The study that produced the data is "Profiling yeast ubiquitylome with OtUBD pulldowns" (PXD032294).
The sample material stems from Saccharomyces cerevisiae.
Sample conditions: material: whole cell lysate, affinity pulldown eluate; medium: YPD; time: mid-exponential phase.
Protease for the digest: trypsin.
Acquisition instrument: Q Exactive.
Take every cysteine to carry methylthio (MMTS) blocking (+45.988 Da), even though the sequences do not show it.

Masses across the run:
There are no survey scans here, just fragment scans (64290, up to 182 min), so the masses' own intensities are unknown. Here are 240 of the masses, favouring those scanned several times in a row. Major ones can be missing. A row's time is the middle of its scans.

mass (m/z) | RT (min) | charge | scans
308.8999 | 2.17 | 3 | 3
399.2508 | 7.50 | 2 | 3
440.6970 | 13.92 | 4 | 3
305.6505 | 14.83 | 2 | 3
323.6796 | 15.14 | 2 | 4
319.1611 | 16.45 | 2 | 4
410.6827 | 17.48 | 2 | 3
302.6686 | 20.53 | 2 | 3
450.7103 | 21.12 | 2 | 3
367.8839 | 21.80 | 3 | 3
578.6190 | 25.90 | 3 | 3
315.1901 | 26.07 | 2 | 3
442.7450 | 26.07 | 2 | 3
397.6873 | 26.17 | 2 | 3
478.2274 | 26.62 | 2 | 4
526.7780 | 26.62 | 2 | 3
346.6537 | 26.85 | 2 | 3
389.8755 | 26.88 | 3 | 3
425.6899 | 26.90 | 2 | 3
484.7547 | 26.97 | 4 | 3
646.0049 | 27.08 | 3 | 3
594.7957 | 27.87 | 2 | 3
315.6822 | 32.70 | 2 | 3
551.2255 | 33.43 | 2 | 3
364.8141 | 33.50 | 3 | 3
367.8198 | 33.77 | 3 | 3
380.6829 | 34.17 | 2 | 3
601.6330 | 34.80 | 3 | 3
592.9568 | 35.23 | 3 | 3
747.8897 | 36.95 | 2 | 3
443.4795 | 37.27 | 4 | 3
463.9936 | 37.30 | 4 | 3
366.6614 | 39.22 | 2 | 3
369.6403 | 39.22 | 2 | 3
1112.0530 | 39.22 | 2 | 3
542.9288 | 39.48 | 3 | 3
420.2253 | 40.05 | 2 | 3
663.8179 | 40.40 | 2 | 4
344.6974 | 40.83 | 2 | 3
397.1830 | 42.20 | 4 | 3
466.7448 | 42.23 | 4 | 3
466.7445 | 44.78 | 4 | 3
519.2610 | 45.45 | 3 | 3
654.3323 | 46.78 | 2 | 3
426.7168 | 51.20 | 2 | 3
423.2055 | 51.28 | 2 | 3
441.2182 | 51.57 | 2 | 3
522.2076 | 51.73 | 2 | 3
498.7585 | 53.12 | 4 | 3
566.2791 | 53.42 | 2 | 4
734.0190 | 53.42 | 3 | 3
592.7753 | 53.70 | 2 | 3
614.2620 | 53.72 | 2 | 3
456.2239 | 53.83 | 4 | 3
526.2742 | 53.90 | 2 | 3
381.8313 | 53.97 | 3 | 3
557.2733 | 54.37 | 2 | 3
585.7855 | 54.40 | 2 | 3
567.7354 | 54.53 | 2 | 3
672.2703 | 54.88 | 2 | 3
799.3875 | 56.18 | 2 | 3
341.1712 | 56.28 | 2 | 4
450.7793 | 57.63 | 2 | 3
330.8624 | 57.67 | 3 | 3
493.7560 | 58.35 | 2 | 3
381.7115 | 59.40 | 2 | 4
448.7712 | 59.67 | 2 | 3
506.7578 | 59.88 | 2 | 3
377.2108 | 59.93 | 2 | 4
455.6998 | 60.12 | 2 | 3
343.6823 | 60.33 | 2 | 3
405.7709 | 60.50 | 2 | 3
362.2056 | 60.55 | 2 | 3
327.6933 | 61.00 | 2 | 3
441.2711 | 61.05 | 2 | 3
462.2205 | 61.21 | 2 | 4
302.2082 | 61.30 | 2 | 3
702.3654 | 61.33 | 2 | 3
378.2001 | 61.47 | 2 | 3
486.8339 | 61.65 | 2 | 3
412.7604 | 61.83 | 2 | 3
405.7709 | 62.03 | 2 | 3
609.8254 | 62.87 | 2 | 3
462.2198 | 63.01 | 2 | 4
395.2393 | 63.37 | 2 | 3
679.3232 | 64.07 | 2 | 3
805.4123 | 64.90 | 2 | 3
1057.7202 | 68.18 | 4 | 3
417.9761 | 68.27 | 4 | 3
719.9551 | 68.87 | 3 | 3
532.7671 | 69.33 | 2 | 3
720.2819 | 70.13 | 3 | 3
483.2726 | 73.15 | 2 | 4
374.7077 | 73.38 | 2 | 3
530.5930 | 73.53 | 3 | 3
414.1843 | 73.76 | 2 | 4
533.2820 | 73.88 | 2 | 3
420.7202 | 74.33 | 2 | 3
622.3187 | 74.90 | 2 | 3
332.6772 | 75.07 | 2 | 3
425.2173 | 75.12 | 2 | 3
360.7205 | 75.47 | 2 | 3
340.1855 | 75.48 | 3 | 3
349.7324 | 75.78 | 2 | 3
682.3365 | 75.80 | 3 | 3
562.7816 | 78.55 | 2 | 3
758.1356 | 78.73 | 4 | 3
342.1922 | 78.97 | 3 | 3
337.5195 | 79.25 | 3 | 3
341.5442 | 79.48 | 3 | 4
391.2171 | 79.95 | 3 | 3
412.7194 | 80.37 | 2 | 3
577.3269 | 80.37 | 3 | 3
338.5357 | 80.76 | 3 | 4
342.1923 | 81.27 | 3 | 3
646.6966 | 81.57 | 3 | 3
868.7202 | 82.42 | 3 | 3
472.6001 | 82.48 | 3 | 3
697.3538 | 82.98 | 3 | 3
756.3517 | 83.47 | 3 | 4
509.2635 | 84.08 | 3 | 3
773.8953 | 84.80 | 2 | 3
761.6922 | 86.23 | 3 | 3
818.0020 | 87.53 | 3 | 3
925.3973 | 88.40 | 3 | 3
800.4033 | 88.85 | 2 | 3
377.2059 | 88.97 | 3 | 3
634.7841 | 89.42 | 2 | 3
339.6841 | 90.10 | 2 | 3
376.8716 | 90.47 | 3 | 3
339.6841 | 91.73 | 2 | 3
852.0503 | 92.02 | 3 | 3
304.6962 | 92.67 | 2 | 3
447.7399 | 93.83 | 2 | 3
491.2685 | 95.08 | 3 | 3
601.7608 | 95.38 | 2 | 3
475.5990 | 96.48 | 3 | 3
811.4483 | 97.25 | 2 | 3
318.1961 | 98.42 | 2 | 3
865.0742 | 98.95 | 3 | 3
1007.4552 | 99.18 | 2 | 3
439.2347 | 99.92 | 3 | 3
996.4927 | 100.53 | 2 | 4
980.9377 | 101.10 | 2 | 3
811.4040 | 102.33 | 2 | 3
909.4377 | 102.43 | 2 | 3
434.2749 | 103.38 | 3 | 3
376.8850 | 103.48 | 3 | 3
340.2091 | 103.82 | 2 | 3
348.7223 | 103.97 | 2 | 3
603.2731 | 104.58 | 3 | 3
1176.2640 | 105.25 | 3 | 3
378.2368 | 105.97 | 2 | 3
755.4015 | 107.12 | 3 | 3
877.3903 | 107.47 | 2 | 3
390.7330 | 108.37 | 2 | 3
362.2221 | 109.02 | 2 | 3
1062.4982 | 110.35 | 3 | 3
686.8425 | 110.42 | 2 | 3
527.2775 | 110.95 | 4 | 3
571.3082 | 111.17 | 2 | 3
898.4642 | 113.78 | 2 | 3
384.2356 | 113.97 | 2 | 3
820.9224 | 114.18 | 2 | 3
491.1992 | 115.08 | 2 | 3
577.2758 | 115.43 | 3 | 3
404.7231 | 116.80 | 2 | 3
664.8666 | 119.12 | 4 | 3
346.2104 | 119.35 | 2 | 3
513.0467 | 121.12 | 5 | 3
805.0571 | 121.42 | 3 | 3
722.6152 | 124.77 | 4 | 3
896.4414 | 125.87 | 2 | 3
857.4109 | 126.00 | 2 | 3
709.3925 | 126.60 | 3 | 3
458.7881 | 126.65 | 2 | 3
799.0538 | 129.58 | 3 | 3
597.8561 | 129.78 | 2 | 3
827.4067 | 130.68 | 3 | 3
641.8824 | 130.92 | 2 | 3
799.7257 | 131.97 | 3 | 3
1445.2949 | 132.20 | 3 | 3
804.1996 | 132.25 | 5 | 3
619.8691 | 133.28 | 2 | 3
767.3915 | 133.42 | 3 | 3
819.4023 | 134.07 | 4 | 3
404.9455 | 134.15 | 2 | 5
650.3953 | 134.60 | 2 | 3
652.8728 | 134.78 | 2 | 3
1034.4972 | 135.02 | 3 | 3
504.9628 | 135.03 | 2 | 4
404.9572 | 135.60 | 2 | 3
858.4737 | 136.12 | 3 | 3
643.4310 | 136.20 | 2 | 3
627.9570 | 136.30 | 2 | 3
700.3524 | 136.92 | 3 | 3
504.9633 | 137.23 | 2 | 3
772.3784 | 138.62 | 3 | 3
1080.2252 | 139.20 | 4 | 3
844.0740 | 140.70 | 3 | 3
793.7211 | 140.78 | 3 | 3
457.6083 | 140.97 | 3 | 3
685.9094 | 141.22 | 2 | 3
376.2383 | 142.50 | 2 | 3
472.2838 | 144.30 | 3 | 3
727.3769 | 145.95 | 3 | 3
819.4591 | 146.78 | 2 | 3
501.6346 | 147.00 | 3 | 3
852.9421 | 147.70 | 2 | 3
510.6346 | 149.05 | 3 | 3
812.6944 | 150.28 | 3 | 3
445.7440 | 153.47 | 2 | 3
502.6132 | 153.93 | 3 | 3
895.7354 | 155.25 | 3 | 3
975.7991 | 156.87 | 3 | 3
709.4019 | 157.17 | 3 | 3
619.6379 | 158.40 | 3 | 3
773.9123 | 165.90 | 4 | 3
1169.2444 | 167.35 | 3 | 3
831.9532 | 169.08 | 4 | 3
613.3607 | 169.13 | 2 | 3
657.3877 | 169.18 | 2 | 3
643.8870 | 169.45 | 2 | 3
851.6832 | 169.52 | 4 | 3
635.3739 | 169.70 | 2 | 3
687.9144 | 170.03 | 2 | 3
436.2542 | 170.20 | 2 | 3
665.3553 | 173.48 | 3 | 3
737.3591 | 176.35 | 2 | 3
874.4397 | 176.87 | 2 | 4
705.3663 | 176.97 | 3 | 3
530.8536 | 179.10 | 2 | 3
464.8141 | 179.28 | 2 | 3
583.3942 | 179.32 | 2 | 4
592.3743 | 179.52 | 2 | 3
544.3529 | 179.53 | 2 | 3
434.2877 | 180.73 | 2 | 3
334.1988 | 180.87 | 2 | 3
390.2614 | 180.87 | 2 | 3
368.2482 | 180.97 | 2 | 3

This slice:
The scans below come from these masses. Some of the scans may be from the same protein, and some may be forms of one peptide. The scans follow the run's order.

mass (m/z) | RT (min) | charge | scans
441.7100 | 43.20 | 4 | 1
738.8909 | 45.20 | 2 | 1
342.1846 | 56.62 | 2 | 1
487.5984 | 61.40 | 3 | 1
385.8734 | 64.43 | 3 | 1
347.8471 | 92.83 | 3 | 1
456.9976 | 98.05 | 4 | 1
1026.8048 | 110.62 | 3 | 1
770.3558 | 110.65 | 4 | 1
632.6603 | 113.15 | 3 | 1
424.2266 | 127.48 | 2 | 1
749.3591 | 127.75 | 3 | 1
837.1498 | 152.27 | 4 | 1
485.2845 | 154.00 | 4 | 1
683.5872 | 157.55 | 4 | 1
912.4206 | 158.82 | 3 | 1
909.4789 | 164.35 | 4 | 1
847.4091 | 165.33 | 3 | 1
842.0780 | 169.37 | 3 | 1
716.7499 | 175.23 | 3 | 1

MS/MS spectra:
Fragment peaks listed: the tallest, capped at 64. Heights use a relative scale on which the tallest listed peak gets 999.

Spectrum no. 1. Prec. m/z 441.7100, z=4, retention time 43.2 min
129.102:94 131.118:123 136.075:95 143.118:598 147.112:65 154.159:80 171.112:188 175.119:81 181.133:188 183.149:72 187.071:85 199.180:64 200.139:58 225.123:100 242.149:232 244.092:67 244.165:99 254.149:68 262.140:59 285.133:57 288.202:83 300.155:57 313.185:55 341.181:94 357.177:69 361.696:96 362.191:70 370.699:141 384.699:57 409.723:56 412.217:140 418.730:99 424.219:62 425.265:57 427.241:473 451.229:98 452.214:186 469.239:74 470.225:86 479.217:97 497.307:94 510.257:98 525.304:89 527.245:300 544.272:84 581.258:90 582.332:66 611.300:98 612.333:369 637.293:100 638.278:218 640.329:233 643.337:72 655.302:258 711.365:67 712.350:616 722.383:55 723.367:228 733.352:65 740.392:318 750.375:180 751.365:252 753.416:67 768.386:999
Explained peaks: {"y1": 175.12, "y2": 288.20, "y3": 425.27, "b2": 285.13, "b4": 479.22, "immonium Y": 136.08}
Peptide call: HFGHLM(+15.99)HYGNEHIR
Confidence: very likely, 90%
Source protein: 26S proteasome regulatory subunit RPN1 (RPN1, P38764)

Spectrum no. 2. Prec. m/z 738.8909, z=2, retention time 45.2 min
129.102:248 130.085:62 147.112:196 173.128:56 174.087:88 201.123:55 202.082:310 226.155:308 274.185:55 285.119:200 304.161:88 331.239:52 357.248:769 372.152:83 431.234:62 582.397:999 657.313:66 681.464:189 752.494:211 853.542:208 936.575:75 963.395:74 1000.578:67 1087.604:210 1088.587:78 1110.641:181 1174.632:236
Explained peaks: {"y1": 147.11, "y3": 357.25, "y5": 582.40, "y6": 681.46, "y7": 752.49, "y8": 853.54, "y9": 1000.58, "y10": 1087.60, "y11": 1174.63, "b2": 202.08, "y1-H2O": 129.10, "y1-NH3": 130.09, "y11-CH4SO": 1110.64, "b3-H2O": 285.12, "b4-H2O": 372.15, "b13-NH3++": 657.31, "a2": 174.09, "int. PK": 226.16}
Peptide call: NSTSSM(+15.99)TAVPKPLK
Confidence: near certain, 99%
Source protein: 26S proteasome regulatory subunit RPN1 (RPN1, P38764)

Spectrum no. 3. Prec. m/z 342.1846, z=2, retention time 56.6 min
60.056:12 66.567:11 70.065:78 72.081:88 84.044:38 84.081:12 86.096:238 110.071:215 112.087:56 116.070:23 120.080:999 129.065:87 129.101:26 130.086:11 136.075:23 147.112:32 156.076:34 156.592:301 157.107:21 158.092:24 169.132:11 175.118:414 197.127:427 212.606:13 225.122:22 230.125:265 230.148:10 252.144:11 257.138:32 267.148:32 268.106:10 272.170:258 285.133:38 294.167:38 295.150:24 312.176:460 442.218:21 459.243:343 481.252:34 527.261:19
Explained peaks: none made
Peptide call: no peptide assigned

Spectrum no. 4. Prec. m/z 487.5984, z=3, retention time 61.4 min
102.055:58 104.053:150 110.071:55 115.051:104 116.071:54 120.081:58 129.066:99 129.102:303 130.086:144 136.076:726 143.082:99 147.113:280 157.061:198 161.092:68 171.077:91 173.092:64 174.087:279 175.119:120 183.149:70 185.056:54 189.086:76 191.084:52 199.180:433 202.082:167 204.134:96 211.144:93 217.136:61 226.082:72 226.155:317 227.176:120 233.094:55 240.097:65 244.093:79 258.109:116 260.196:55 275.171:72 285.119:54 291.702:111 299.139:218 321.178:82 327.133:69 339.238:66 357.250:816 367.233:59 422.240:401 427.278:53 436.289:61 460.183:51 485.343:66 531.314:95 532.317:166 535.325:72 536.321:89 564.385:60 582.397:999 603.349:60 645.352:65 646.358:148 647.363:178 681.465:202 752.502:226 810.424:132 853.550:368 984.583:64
Compared with scan 2, this peptide measures about 15.99 Da lighter. The peaks in common include that scan's b2, y1, y3, y5, y6, y7 and y8. Shifted by that mass: scan 2's y9 to 984.58.
Explained peaks: {"y1": 147.11, "y2": 260.20, "y3": 357.25, "y4": 485.34, "y5": 582.40, "y5++": 291.70, "y6": 681.47, "y7": 752.50, "y8": 853.55, "y8++": 427.28, "y9": 984.58, "b2": 202.08, "y1-H2O": 129.10, "y1-NH3": 130.09, "y3-H2O": 339.24, "b2-NH3": 185.06, "b3-H2O": 285.12, "a2": 174.09, "int. ST-CO": 161.09, "int. ST-H2O": 171.08, "int. TA": 173.09, "int. PL-CO": 183.15, "int. ST": 189.09, "int. PL": 211.14, "int. PK": 226.16, "int. MT": 233.09, "int. PKPL": 436.29, "immonium M": 104.05}
Peptide call: NSTSSMTAVPKPLK
Confidence: near certain, 99%
Source protein: 26S proteasome regulatory subunit RPN1 (RPN1, P38764)

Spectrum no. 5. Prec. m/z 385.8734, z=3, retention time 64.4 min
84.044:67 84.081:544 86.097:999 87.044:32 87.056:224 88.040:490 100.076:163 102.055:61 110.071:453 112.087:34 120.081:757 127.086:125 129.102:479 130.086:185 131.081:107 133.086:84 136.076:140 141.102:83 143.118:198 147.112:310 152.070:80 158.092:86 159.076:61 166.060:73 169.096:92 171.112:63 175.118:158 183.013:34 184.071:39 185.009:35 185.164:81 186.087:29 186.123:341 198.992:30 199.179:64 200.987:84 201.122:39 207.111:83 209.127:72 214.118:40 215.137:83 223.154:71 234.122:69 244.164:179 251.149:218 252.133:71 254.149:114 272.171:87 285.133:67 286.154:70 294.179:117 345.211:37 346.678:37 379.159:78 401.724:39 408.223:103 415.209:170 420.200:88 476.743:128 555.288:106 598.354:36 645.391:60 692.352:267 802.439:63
Explained peaks: {"y1": 147.11, "y2": 294.18, "y3": 408.22, "y4": 555.29, "y5": 692.35, "y5++": 346.68, "y6++": 415.21, "b2": 214.12, "y1-H2O": 129.10, "y1-NH3": 130.09, "a1": 87.06, "a2": 186.12, "int. LH-CO": 223.15, "int. LH": 251.15, "int. HF": 285.13, "immonium K-NH3": 84.08, "immonium L/I": 86.10, "immonium H": 110.07, "immonium F": 120.08}
Peptide call: NVLHHFNFK
Confidence: near certain, 99%
Source protein: Periodic tryptophan protein 2 (PWP2, P25635)

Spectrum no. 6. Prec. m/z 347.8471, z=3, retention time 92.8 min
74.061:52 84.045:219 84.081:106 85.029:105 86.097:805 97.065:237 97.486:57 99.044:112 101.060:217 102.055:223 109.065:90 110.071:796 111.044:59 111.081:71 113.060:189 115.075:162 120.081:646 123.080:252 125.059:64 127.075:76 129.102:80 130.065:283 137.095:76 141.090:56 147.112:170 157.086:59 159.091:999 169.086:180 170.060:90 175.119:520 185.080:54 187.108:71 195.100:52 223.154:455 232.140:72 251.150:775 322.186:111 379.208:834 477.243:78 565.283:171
Explained peaks: {"y1": 175.12, "y2": 322.19, "y3": 379.21, "y4": 565.28, "b2": 251.15, "b4": 477.24, "a2": 223.15, "immonium E-H2O": 84.05, "immonium L/I": 86.10, "immonium E": 102.06, "immonium H": 110.07, "immonium F": 120.08, "immonium W": 159.09}
Peptide call: HLPEWGFR
Confidence: near certain, 98%
Source protein: Dolichyl-phosphate-mannose--protein mannosyltransferase 3 (PMT3, P47190)

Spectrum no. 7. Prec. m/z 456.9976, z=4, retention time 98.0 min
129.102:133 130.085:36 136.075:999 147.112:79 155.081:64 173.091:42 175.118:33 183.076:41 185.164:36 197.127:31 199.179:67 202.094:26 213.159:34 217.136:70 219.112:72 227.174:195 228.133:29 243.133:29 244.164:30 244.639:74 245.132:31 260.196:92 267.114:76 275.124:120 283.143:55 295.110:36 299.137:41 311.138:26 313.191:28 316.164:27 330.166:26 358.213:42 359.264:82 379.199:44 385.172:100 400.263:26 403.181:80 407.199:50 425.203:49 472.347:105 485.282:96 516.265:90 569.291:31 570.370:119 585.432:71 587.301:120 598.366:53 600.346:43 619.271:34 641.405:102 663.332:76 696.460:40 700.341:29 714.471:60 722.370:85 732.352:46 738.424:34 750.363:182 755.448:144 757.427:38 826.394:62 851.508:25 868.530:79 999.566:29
Explained peaks: {"y1": 147.11, "y2": 244.16, "y3": 400.26, "y5": 570.37, "y6": 641.41, "y7": 755.45, "y8": 868.53, "y9": 999.57, "b2": 275.12, "b3": 403.18, "b3++": 202.09, "b4": 516.27, "b5": 663.33, "b6": 826.39, "y1-H2O": 129.10, "y1-NH3": 130.09, "y7-NH3": 738.42, "y8-NH3": 851.51, "b3-H2O": 385.17, "int. ML-CO": 217.14, "int. LN": 228.13, "int. ML": 245.13, "int. YM-CO": 267.11, "int. FY-CO": 283.14, "int. YM": 295.11, "int. FY": 311.14, "immonium Y": 136.08}
Peptide call: HHQLFYMLNAGIRPK
Confidence: near certain, 99%
Source protein: 26S proteasome regulatory subunit RPN1 (RPN1, P38764)

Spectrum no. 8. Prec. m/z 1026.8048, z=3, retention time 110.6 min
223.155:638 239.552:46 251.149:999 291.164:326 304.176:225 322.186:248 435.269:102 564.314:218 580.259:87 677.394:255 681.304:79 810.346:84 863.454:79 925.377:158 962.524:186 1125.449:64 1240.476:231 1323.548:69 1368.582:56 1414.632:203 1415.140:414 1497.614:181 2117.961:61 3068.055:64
Explained peaks: {"y3": 291.16, "y6": 580.26, "y7": 681.30, "y8": 810.35, "y9": 925.38, "y11": 1125.45, "y12": 1240.48, "y13": 1368.58, "y14": 1497.61, "y26++": 1414.63, "b2": 251.15, "b3": 322.19, "b4": 435.27, "b5": 564.31, "b6": 677.39, "b8": 863.45, "b9": 962.52, "b3-H2O": 304.18, "a2": 223.16, "y26++ M+1": 1415.14}
Peptide call: HLALEIGEVYNDQVEKDAEDETSSDGSK
Confidence: near certain, 99%
Source protein: 26S proteasome regulatory subunit RPN1 (RPN1, P38764)

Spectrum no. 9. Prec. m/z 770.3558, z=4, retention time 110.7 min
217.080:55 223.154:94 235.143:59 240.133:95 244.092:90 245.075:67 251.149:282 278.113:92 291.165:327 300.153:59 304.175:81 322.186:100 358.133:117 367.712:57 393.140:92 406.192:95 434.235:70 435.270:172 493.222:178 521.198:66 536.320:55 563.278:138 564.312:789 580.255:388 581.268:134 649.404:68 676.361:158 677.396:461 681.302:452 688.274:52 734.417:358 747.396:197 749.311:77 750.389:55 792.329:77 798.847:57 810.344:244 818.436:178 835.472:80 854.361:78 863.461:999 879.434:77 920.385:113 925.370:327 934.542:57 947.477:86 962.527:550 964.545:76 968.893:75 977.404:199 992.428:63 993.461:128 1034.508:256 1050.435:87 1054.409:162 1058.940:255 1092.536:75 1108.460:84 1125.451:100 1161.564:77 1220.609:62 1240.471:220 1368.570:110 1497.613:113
The same neutral mass as scan 8, in a different charge state and at about the same time. Shared peaks include that scan's y6, y7, y8, y9, y11, y12, y13 and y14.
Explained peaks: {"y3": 291.17, "y4": 406.19, "y5": 493.22, "y6": 580.26, "y7": 681.30, "y8": 810.34, "y9": 925.37, "y10": 1054.41, "y11": 1125.45, "y12": 1240.47, "y13": 1368.57, "y14": 1497.61, "y14++": 749.31, "y15++": 798.85, "y17++": 920.39, "y18++": 977.40, "y19++": 1058.94, "b2": 251.15, "b3": 322.19, "b4": 435.27, "b5": 564.31, "b6": 677.40, "b7": 734.42, "b7++": 367.71, "b8": 863.46, "b9": 962.53, "y8-H2O": 792.33, "y16-NH3++": 854.36, "y18-NH3++": 968.89, "b3-H2O": 304.18, "a2": 223.15, "a5": 536.32, "a6": 649.40, "int. ED-CO": 217.08, "int. DQ": 244.09, "int. ED": 245.08, "int. YN": 278.11, "int. EIG": 300.15, "int. NDQ": 358.13, "int. YND": 393.14, "int. YNDQ": 521.20}
Peptide call: HLALEIGEVYNDQVEKDAEDETSSDGSK
Confidence: near certain, 99%
Source protein: 26S proteasome regulatory subunit RPN1 (RPN1, P38764)

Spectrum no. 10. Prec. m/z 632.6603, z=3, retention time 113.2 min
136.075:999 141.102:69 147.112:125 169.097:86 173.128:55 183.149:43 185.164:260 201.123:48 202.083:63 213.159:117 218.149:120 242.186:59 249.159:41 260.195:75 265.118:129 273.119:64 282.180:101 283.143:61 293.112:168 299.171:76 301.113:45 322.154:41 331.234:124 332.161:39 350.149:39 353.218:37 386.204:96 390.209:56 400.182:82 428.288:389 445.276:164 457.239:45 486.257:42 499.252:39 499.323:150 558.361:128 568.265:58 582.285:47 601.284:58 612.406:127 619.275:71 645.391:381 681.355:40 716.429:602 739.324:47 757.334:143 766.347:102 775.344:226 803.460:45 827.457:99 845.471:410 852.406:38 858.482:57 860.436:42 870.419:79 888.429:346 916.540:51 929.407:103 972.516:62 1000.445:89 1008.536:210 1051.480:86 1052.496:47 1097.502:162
Explained peaks: {"y1": 147.11, "y2": 260.20, "y3": 331.23, "y4": 445.28, "y5": 558.36, "y6": 645.39, "y7": 716.43, "y8": 845.47, "y9": 1008.54, "b2": 242.19, "b4": 486.26, "b5": 601.28, "b7": 775.34, "b8": 888.43, "y8-H2O": 827.46, "b3-H2O": 353.22, "b7-H2O": 757.33, "b8-H2O": 870.42, "a8": 860.44, "int. SL-CO": 173.13, "int. SL": 201.12, "int. YE-CO": 265.12, "int. YE": 293.11, "int. LNA": 299.17, "int. ASLN": 386.20, "immonium Y": 136.08}
Peptide call: LKEDDSSLYEASLNALK
Confidence: near certain, 99%
Source protein: 26S proteasome regulatory subunit RPN1 (RPN1, P38764)

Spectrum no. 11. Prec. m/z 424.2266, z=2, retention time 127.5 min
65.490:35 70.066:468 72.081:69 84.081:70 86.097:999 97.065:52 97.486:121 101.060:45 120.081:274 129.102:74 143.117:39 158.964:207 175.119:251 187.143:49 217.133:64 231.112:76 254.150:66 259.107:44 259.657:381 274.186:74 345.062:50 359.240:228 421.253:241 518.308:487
Explained peaks: {"y1": 175.12, "y2": 274.19, "y3": 421.25, "y4": 518.31, "y4++": 259.66, "b2": 259.11, "a2": 231.11, "immonium P": 70.07, "immonium V": 72.08, "immonium F": 120.08}
Peptide call: (-17.03)-QFAPFVR
Confidence: near certain, 99%
Source protein: Periodic tryptophan protein 2 (PWP2, P25635)

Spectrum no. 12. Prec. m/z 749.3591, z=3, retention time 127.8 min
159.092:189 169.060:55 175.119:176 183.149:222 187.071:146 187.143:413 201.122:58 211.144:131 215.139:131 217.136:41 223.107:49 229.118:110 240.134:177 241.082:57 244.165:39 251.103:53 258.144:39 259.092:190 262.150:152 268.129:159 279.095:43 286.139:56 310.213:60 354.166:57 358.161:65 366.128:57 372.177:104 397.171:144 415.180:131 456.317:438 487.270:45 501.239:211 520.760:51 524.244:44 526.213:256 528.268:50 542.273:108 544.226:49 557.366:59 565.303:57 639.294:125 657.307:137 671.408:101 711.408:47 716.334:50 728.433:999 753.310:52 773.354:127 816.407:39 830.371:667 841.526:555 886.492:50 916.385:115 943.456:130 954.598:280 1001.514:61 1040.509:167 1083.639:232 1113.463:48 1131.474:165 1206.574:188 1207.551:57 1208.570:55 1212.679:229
Explained peaks: {"y1": 175.12, "y4": 501.24, "y6": 716.33, "y7": 773.35, "y8": 830.37, "y9": 943.46, "y10": 1040.51, "y10++": 520.76, "b5": 542.27, "b10": 1206.57, "int. SYD": 366.13, "immonium W": 159.09}
Peptide call: FSHGLWISYDPIGGSQPNDR
Confidence: very likely, 90%
Source protein: Leucine carboxyl methyltransferase 1 (PPM1, Q04081)
Likely also present: EGVEELIGNTPLVK (2+, m/z 749.41): b2 187.07, b3 286.14, b4 415.18, y4 456.32, b5 544.23, y5 557.37, b6 657.31, y6 671.41, y7 728.43, y9 954.60, y10 1083.64, y11 1212.68

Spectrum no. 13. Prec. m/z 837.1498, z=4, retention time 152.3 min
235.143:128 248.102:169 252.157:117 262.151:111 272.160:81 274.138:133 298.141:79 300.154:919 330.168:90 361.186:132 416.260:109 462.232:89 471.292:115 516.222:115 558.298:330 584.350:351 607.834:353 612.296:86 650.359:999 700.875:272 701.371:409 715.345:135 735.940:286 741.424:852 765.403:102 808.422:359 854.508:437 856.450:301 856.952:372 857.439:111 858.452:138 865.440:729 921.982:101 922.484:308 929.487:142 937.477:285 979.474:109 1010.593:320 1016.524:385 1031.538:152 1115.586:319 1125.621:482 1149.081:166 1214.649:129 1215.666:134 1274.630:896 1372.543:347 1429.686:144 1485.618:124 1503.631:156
Explained peaks: none made
Peptide call: no peptide assigned

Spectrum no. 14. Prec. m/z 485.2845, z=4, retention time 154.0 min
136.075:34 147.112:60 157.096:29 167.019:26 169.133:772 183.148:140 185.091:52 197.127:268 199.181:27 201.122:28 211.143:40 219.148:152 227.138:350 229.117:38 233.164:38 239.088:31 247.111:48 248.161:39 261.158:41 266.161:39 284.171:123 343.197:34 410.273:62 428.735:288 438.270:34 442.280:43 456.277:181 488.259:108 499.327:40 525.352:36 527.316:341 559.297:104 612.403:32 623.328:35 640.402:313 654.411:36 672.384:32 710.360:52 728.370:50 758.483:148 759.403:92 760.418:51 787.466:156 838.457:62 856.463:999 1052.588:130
Explained peaks: {"y1": 147.11, "y5": 499.33, "y6": 612.40, "b2": 201.12, "b8": 856.46, "b8++": 428.74, "y2-NH3": 227.14, "y4-H2O": 410.27, "b8-H2O": 838.46}
Peptide call: TVEGVKELIDEILAALPK
Confidence: very likely, 90%
Source protein: Immunoglobulin G-binding protein G (spg, P06654, Streptococcus sp.), a common contaminant

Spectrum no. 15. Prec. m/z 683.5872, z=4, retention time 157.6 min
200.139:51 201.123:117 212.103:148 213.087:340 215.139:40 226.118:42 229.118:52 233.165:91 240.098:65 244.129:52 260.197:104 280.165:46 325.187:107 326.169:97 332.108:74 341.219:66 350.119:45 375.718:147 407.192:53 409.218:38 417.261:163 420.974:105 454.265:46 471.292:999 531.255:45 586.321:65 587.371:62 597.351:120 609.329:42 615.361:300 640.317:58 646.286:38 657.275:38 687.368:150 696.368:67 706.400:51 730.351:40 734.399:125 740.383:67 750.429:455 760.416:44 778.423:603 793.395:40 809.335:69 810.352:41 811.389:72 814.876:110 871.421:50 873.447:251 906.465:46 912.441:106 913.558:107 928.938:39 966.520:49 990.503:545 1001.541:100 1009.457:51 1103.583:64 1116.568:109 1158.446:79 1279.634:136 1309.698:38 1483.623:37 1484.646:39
Explained peaks: {"y2": 260.20, "y4": 471.29, "y5": 586.32, "y6": 687.37, "y7": 873.45, "y8": 1001.54, "y9": 1116.57, "y10": 1279.63, "y10++": 640.32, "y12++": 740.38, "y13++": 814.88, "y14++": 871.42, "y15++": 928.94, "b3": 417.26, "b5": 615.36, "b6": 778.42, "b8": 990.50, "b9": 1103.58, "y4-NH3": 454.27, "b5-H2O": 597.35, "b6-H2O": 760.42, "a2": 233.17, "a6": 750.43, "int. SI": 201.12, "int. PN": 212.10, "int. PD": 213.09, "int. DL": 229.12, "int. DK": 244.13, "int. PNL": 325.19, "int. PDL": 326.17, "int. LCS-H2O": 332.11, "int. LCS": 350.12, "int. YDK": 407.19, "int. DKWT": 531.26}
Peptide call: FLRPTYPDLCSIYDKWTDPNLK
Confidence: near certain, 99%
Source protein: 26S proteasome regulatory subunit RPN1 (RPN1, P38764)

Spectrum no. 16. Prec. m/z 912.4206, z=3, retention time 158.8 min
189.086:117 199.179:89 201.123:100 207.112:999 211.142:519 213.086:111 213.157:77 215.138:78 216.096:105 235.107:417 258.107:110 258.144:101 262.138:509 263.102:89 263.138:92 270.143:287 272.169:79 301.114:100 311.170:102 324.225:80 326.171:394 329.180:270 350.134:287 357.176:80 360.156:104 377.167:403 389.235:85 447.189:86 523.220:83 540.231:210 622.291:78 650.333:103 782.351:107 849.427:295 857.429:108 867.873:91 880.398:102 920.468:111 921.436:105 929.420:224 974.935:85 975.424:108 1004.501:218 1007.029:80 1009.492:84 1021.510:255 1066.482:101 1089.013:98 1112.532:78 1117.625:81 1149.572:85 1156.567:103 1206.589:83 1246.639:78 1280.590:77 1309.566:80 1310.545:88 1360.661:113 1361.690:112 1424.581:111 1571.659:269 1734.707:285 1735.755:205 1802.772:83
Explained peaks: none made
Peptide call: no confident match

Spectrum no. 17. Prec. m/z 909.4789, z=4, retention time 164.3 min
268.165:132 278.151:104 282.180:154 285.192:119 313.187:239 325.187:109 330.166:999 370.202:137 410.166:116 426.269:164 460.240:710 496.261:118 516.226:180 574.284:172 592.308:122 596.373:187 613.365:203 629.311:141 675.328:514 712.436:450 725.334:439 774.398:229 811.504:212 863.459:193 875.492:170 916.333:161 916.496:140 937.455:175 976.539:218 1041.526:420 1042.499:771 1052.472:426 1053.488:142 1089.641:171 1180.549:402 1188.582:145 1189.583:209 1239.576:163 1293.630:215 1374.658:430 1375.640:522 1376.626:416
Explained peaks: {"y4": 460.24, "y5": 574.28, "y6": 675.33, "y7": 774.40, "y8": 937.46, "y9": 1052.47, "y10": 1180.55, "y11": 1293.63, "b4": 313.19, "b5": 426.27, "b7": 596.37, "a4": 285.19, "int. PAL": 282.18}
Peptide call: AGALLGIGISASGVHDGEVEPALLLLQDYVTNPDTK via the M+1 peak
Confidence: very likely, 90%
Source protein: 26S proteasome regulatory subunit RPN1 (RPN1, P38764)

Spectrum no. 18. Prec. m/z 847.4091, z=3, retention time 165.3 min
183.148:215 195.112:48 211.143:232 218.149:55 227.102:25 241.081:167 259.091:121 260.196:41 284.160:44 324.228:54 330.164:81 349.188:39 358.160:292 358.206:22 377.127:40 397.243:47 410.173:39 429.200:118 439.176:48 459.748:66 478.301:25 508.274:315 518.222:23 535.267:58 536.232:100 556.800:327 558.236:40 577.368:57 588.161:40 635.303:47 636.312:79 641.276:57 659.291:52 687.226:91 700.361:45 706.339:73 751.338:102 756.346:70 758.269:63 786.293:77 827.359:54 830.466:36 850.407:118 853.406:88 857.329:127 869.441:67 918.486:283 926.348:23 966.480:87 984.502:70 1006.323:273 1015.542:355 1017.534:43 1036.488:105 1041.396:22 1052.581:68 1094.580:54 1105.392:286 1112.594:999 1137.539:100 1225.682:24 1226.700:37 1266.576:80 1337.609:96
Explained peaks: {"y2": 260.20, "y4": 478.30, "y5": 577.37, "y8": 918.49, "y8++": 459.75, "y9": 1015.54, "y9++": 508.27, "y10": 1112.59, "y10++": 556.80, "y11": 1225.68, "b3": 377.13, "b5": 687.23, "b6": 786.29, "b7": 857.33, "b8": 1006.32, "b9": 1105.39, "y10-H2O": 1094.58, "y16-NH3++": 869.44, "b9-CH4SO": 1041.40, "int. PL-CO": 183.15, "int. PP": 195.11, "int. PL": 211.14, "int. PE": 227.10, "int. PLL": 324.23, "int. YM(+15.99)V": 410.17, "int. PPPED": 536.23, "int. CQYM(+15.99)": 588.16, "int. PPPEDV": 635.30}
Peptide call: VCQYM(+15.99)VACVPLLPPPEDVAFLK
Confidence: near certain, 99%
Source protein: 26S proteasome regulatory subunit RPN1 (RPN1, P38764)

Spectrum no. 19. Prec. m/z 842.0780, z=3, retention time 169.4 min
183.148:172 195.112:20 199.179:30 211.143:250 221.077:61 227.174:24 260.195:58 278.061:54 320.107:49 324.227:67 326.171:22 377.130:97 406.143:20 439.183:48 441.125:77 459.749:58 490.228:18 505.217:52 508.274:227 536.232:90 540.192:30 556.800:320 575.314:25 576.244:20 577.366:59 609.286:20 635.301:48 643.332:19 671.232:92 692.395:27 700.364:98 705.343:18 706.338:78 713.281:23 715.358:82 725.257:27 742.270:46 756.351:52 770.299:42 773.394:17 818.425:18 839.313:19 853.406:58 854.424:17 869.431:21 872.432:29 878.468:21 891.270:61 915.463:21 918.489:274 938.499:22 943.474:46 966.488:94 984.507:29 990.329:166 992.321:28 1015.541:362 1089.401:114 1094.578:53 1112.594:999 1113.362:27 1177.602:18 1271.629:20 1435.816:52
Compared with scan 18, the neutral mass is about 15.99 Da lighter. Shared peaks include that scan's y2, y5, y8, y8++, y9, y9++, y10 and y10++. Shifted by that mass: scan 18's b5 to 671.23, b6 to 770.30, b8 to 990.33, b9 to 1089.40.
Explained peaks: {"y2": 260.20, "y5": 577.37, "y6": 692.40, "y8": 918.49, "y8++": 459.75, "y9": 1015.54, "y9++": 508.27, "y10": 1112.59, "y10++": 556.80, "y13": 1435.82, "b3": 377.13, "b4": 540.19, "b5": 671.23, "b6": 770.30, "b8": 990.33, "b9": 1089.40, "y10-H2O": 1094.58, "y18-NH3++": 984.51, "a2": 221.08, "int. PL-CO": 183.15, "int. PP": 195.11, "int. LL-CO": 199.18, "int. PL": 211.14, "int. LL": 227.17, "int. CQ": 278.06, "int. VAC": 320.11, "int. PLL": 324.23, "int. PPED": 439.18, "int. CQY": 441.13, "int. PPPED": 536.23, "int. PPEDVA": 609.29, "int. PPPEDV": 635.30}
Peptide call: VCQYMVACVPLLPPPEDVAFLK
Confidence: near certain, 99%
Source protein: 26S proteasome regulatory subunit RPN1 (RPN1, P38764)

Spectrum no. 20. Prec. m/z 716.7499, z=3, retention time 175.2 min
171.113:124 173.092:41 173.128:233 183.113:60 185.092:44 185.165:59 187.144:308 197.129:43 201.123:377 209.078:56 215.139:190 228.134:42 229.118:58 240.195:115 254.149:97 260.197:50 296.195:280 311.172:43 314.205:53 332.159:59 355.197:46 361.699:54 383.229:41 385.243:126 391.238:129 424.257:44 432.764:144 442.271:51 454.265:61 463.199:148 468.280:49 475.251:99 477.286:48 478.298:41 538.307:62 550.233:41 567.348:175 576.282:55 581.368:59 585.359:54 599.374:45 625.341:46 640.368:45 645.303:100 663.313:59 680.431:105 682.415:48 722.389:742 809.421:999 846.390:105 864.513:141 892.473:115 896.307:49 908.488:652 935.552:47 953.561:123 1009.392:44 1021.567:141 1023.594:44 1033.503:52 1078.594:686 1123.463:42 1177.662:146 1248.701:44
Explained peaks: {"y2": 260.20, "y3": 391.24, "y4": 538.31, "y5": 625.34, "y6": 722.39, "y6++": 361.70, "y7": 809.42, "y8": 908.49, "y9": 1021.57, "y10": 1078.59, "y11": 1177.66, "y12": 1248.70, "b2": 201.12, "b3": 314.21, "b4": 385.24, "b6": 585.36, "b2-H2O": 183.11, "b3-H2O": 296.20, "b5-H2O": 454.27, "b6-H2O": 567.35, "b7-H2O": 680.43, "b10-H2O": 953.56, "a2": 173.13, "int. AV": 171.11, "int. TA": 173.09, "int. SP": 185.09, "int. TL-CO": 187.14, "int. TL-H2O": 197.13, "int. TL": 215.14, "int. AVG": 228.13, "int. PSF": 332.16, "int. PSFM": 463.20, "int. PSFML": 576.28}
Peptide call: VTLASILTTAVGLVSPSFMLK
Confidence: near certain, 99%
Source protein: 26S proteasome regulatory subunit RPN1 (RPN1, P38764)

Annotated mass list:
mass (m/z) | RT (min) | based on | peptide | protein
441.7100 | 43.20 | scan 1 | HFGHLM(+15.99)HYGNEHIR | RPN1
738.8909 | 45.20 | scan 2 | NSTSSM(+15.99)TAVPKPLK | RPN1
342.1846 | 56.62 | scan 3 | no label | -
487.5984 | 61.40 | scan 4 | NSTSSMTAVPKPLK | RPN1
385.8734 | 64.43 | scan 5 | NVLHHFNFK | PWP2
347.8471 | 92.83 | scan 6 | HLPEWGFR | PMT3
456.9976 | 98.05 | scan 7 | HHQLFYMLNAGIRPK | RPN1
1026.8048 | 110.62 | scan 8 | HLALEIGEVYNDQVEKDAEDETSSDGSK | RPN1
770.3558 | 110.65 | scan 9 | HLALEIGEVYNDQVEKDAEDETSSDGSK | RPN1
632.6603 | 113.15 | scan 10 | LKEDDSSLYEASLNALK | RPN1
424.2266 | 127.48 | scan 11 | (-17.03)-QFAPFVR | PWP2
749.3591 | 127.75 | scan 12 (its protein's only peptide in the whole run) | FSHGLWISYDPIGGSQPNDR | PPM1 (rests on one peptide)
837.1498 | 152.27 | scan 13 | no label | -
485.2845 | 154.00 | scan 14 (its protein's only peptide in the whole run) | TVEGVKELIDEILAALPK | spg of Streptococcus sp., a contaminant (rests on one peptide)
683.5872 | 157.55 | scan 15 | FLRPTYPDLCSIYDKWTDPNLK | RPN1
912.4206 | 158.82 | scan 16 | no label | -
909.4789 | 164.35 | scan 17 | AGALLGIGISASGVHDGEVEPALLLLQDYVTNPDTK via the M+1 peak | RPN1
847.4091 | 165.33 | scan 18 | VCQYM(+15.99)VACVPLLPPPEDVAFLK | RPN1
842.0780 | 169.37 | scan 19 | VCQYMVACVPLLPPPEDVAFLK | RPN1
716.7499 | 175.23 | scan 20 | VTLASILTTAVGLVSPSFMLK | RPN1

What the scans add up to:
- Scans 1, 2, 4, 7, 8, 9, 10, 15, 17, 18, 19 and 20: 9 peptides of 26S proteasome regulatory subunit RPN1 (RPN1, P38764). These scans cover residues 56-72, 77-112, 156-183, 245-266, 449-484, 760-773 and 876-911 of its 993 residues.
- Scans 5 and 11: 2 peptides of Periodic tryptophan protein 2 (PWP2, P25635). These scans cover residues 88-96 and 132-138 of its 923 residues.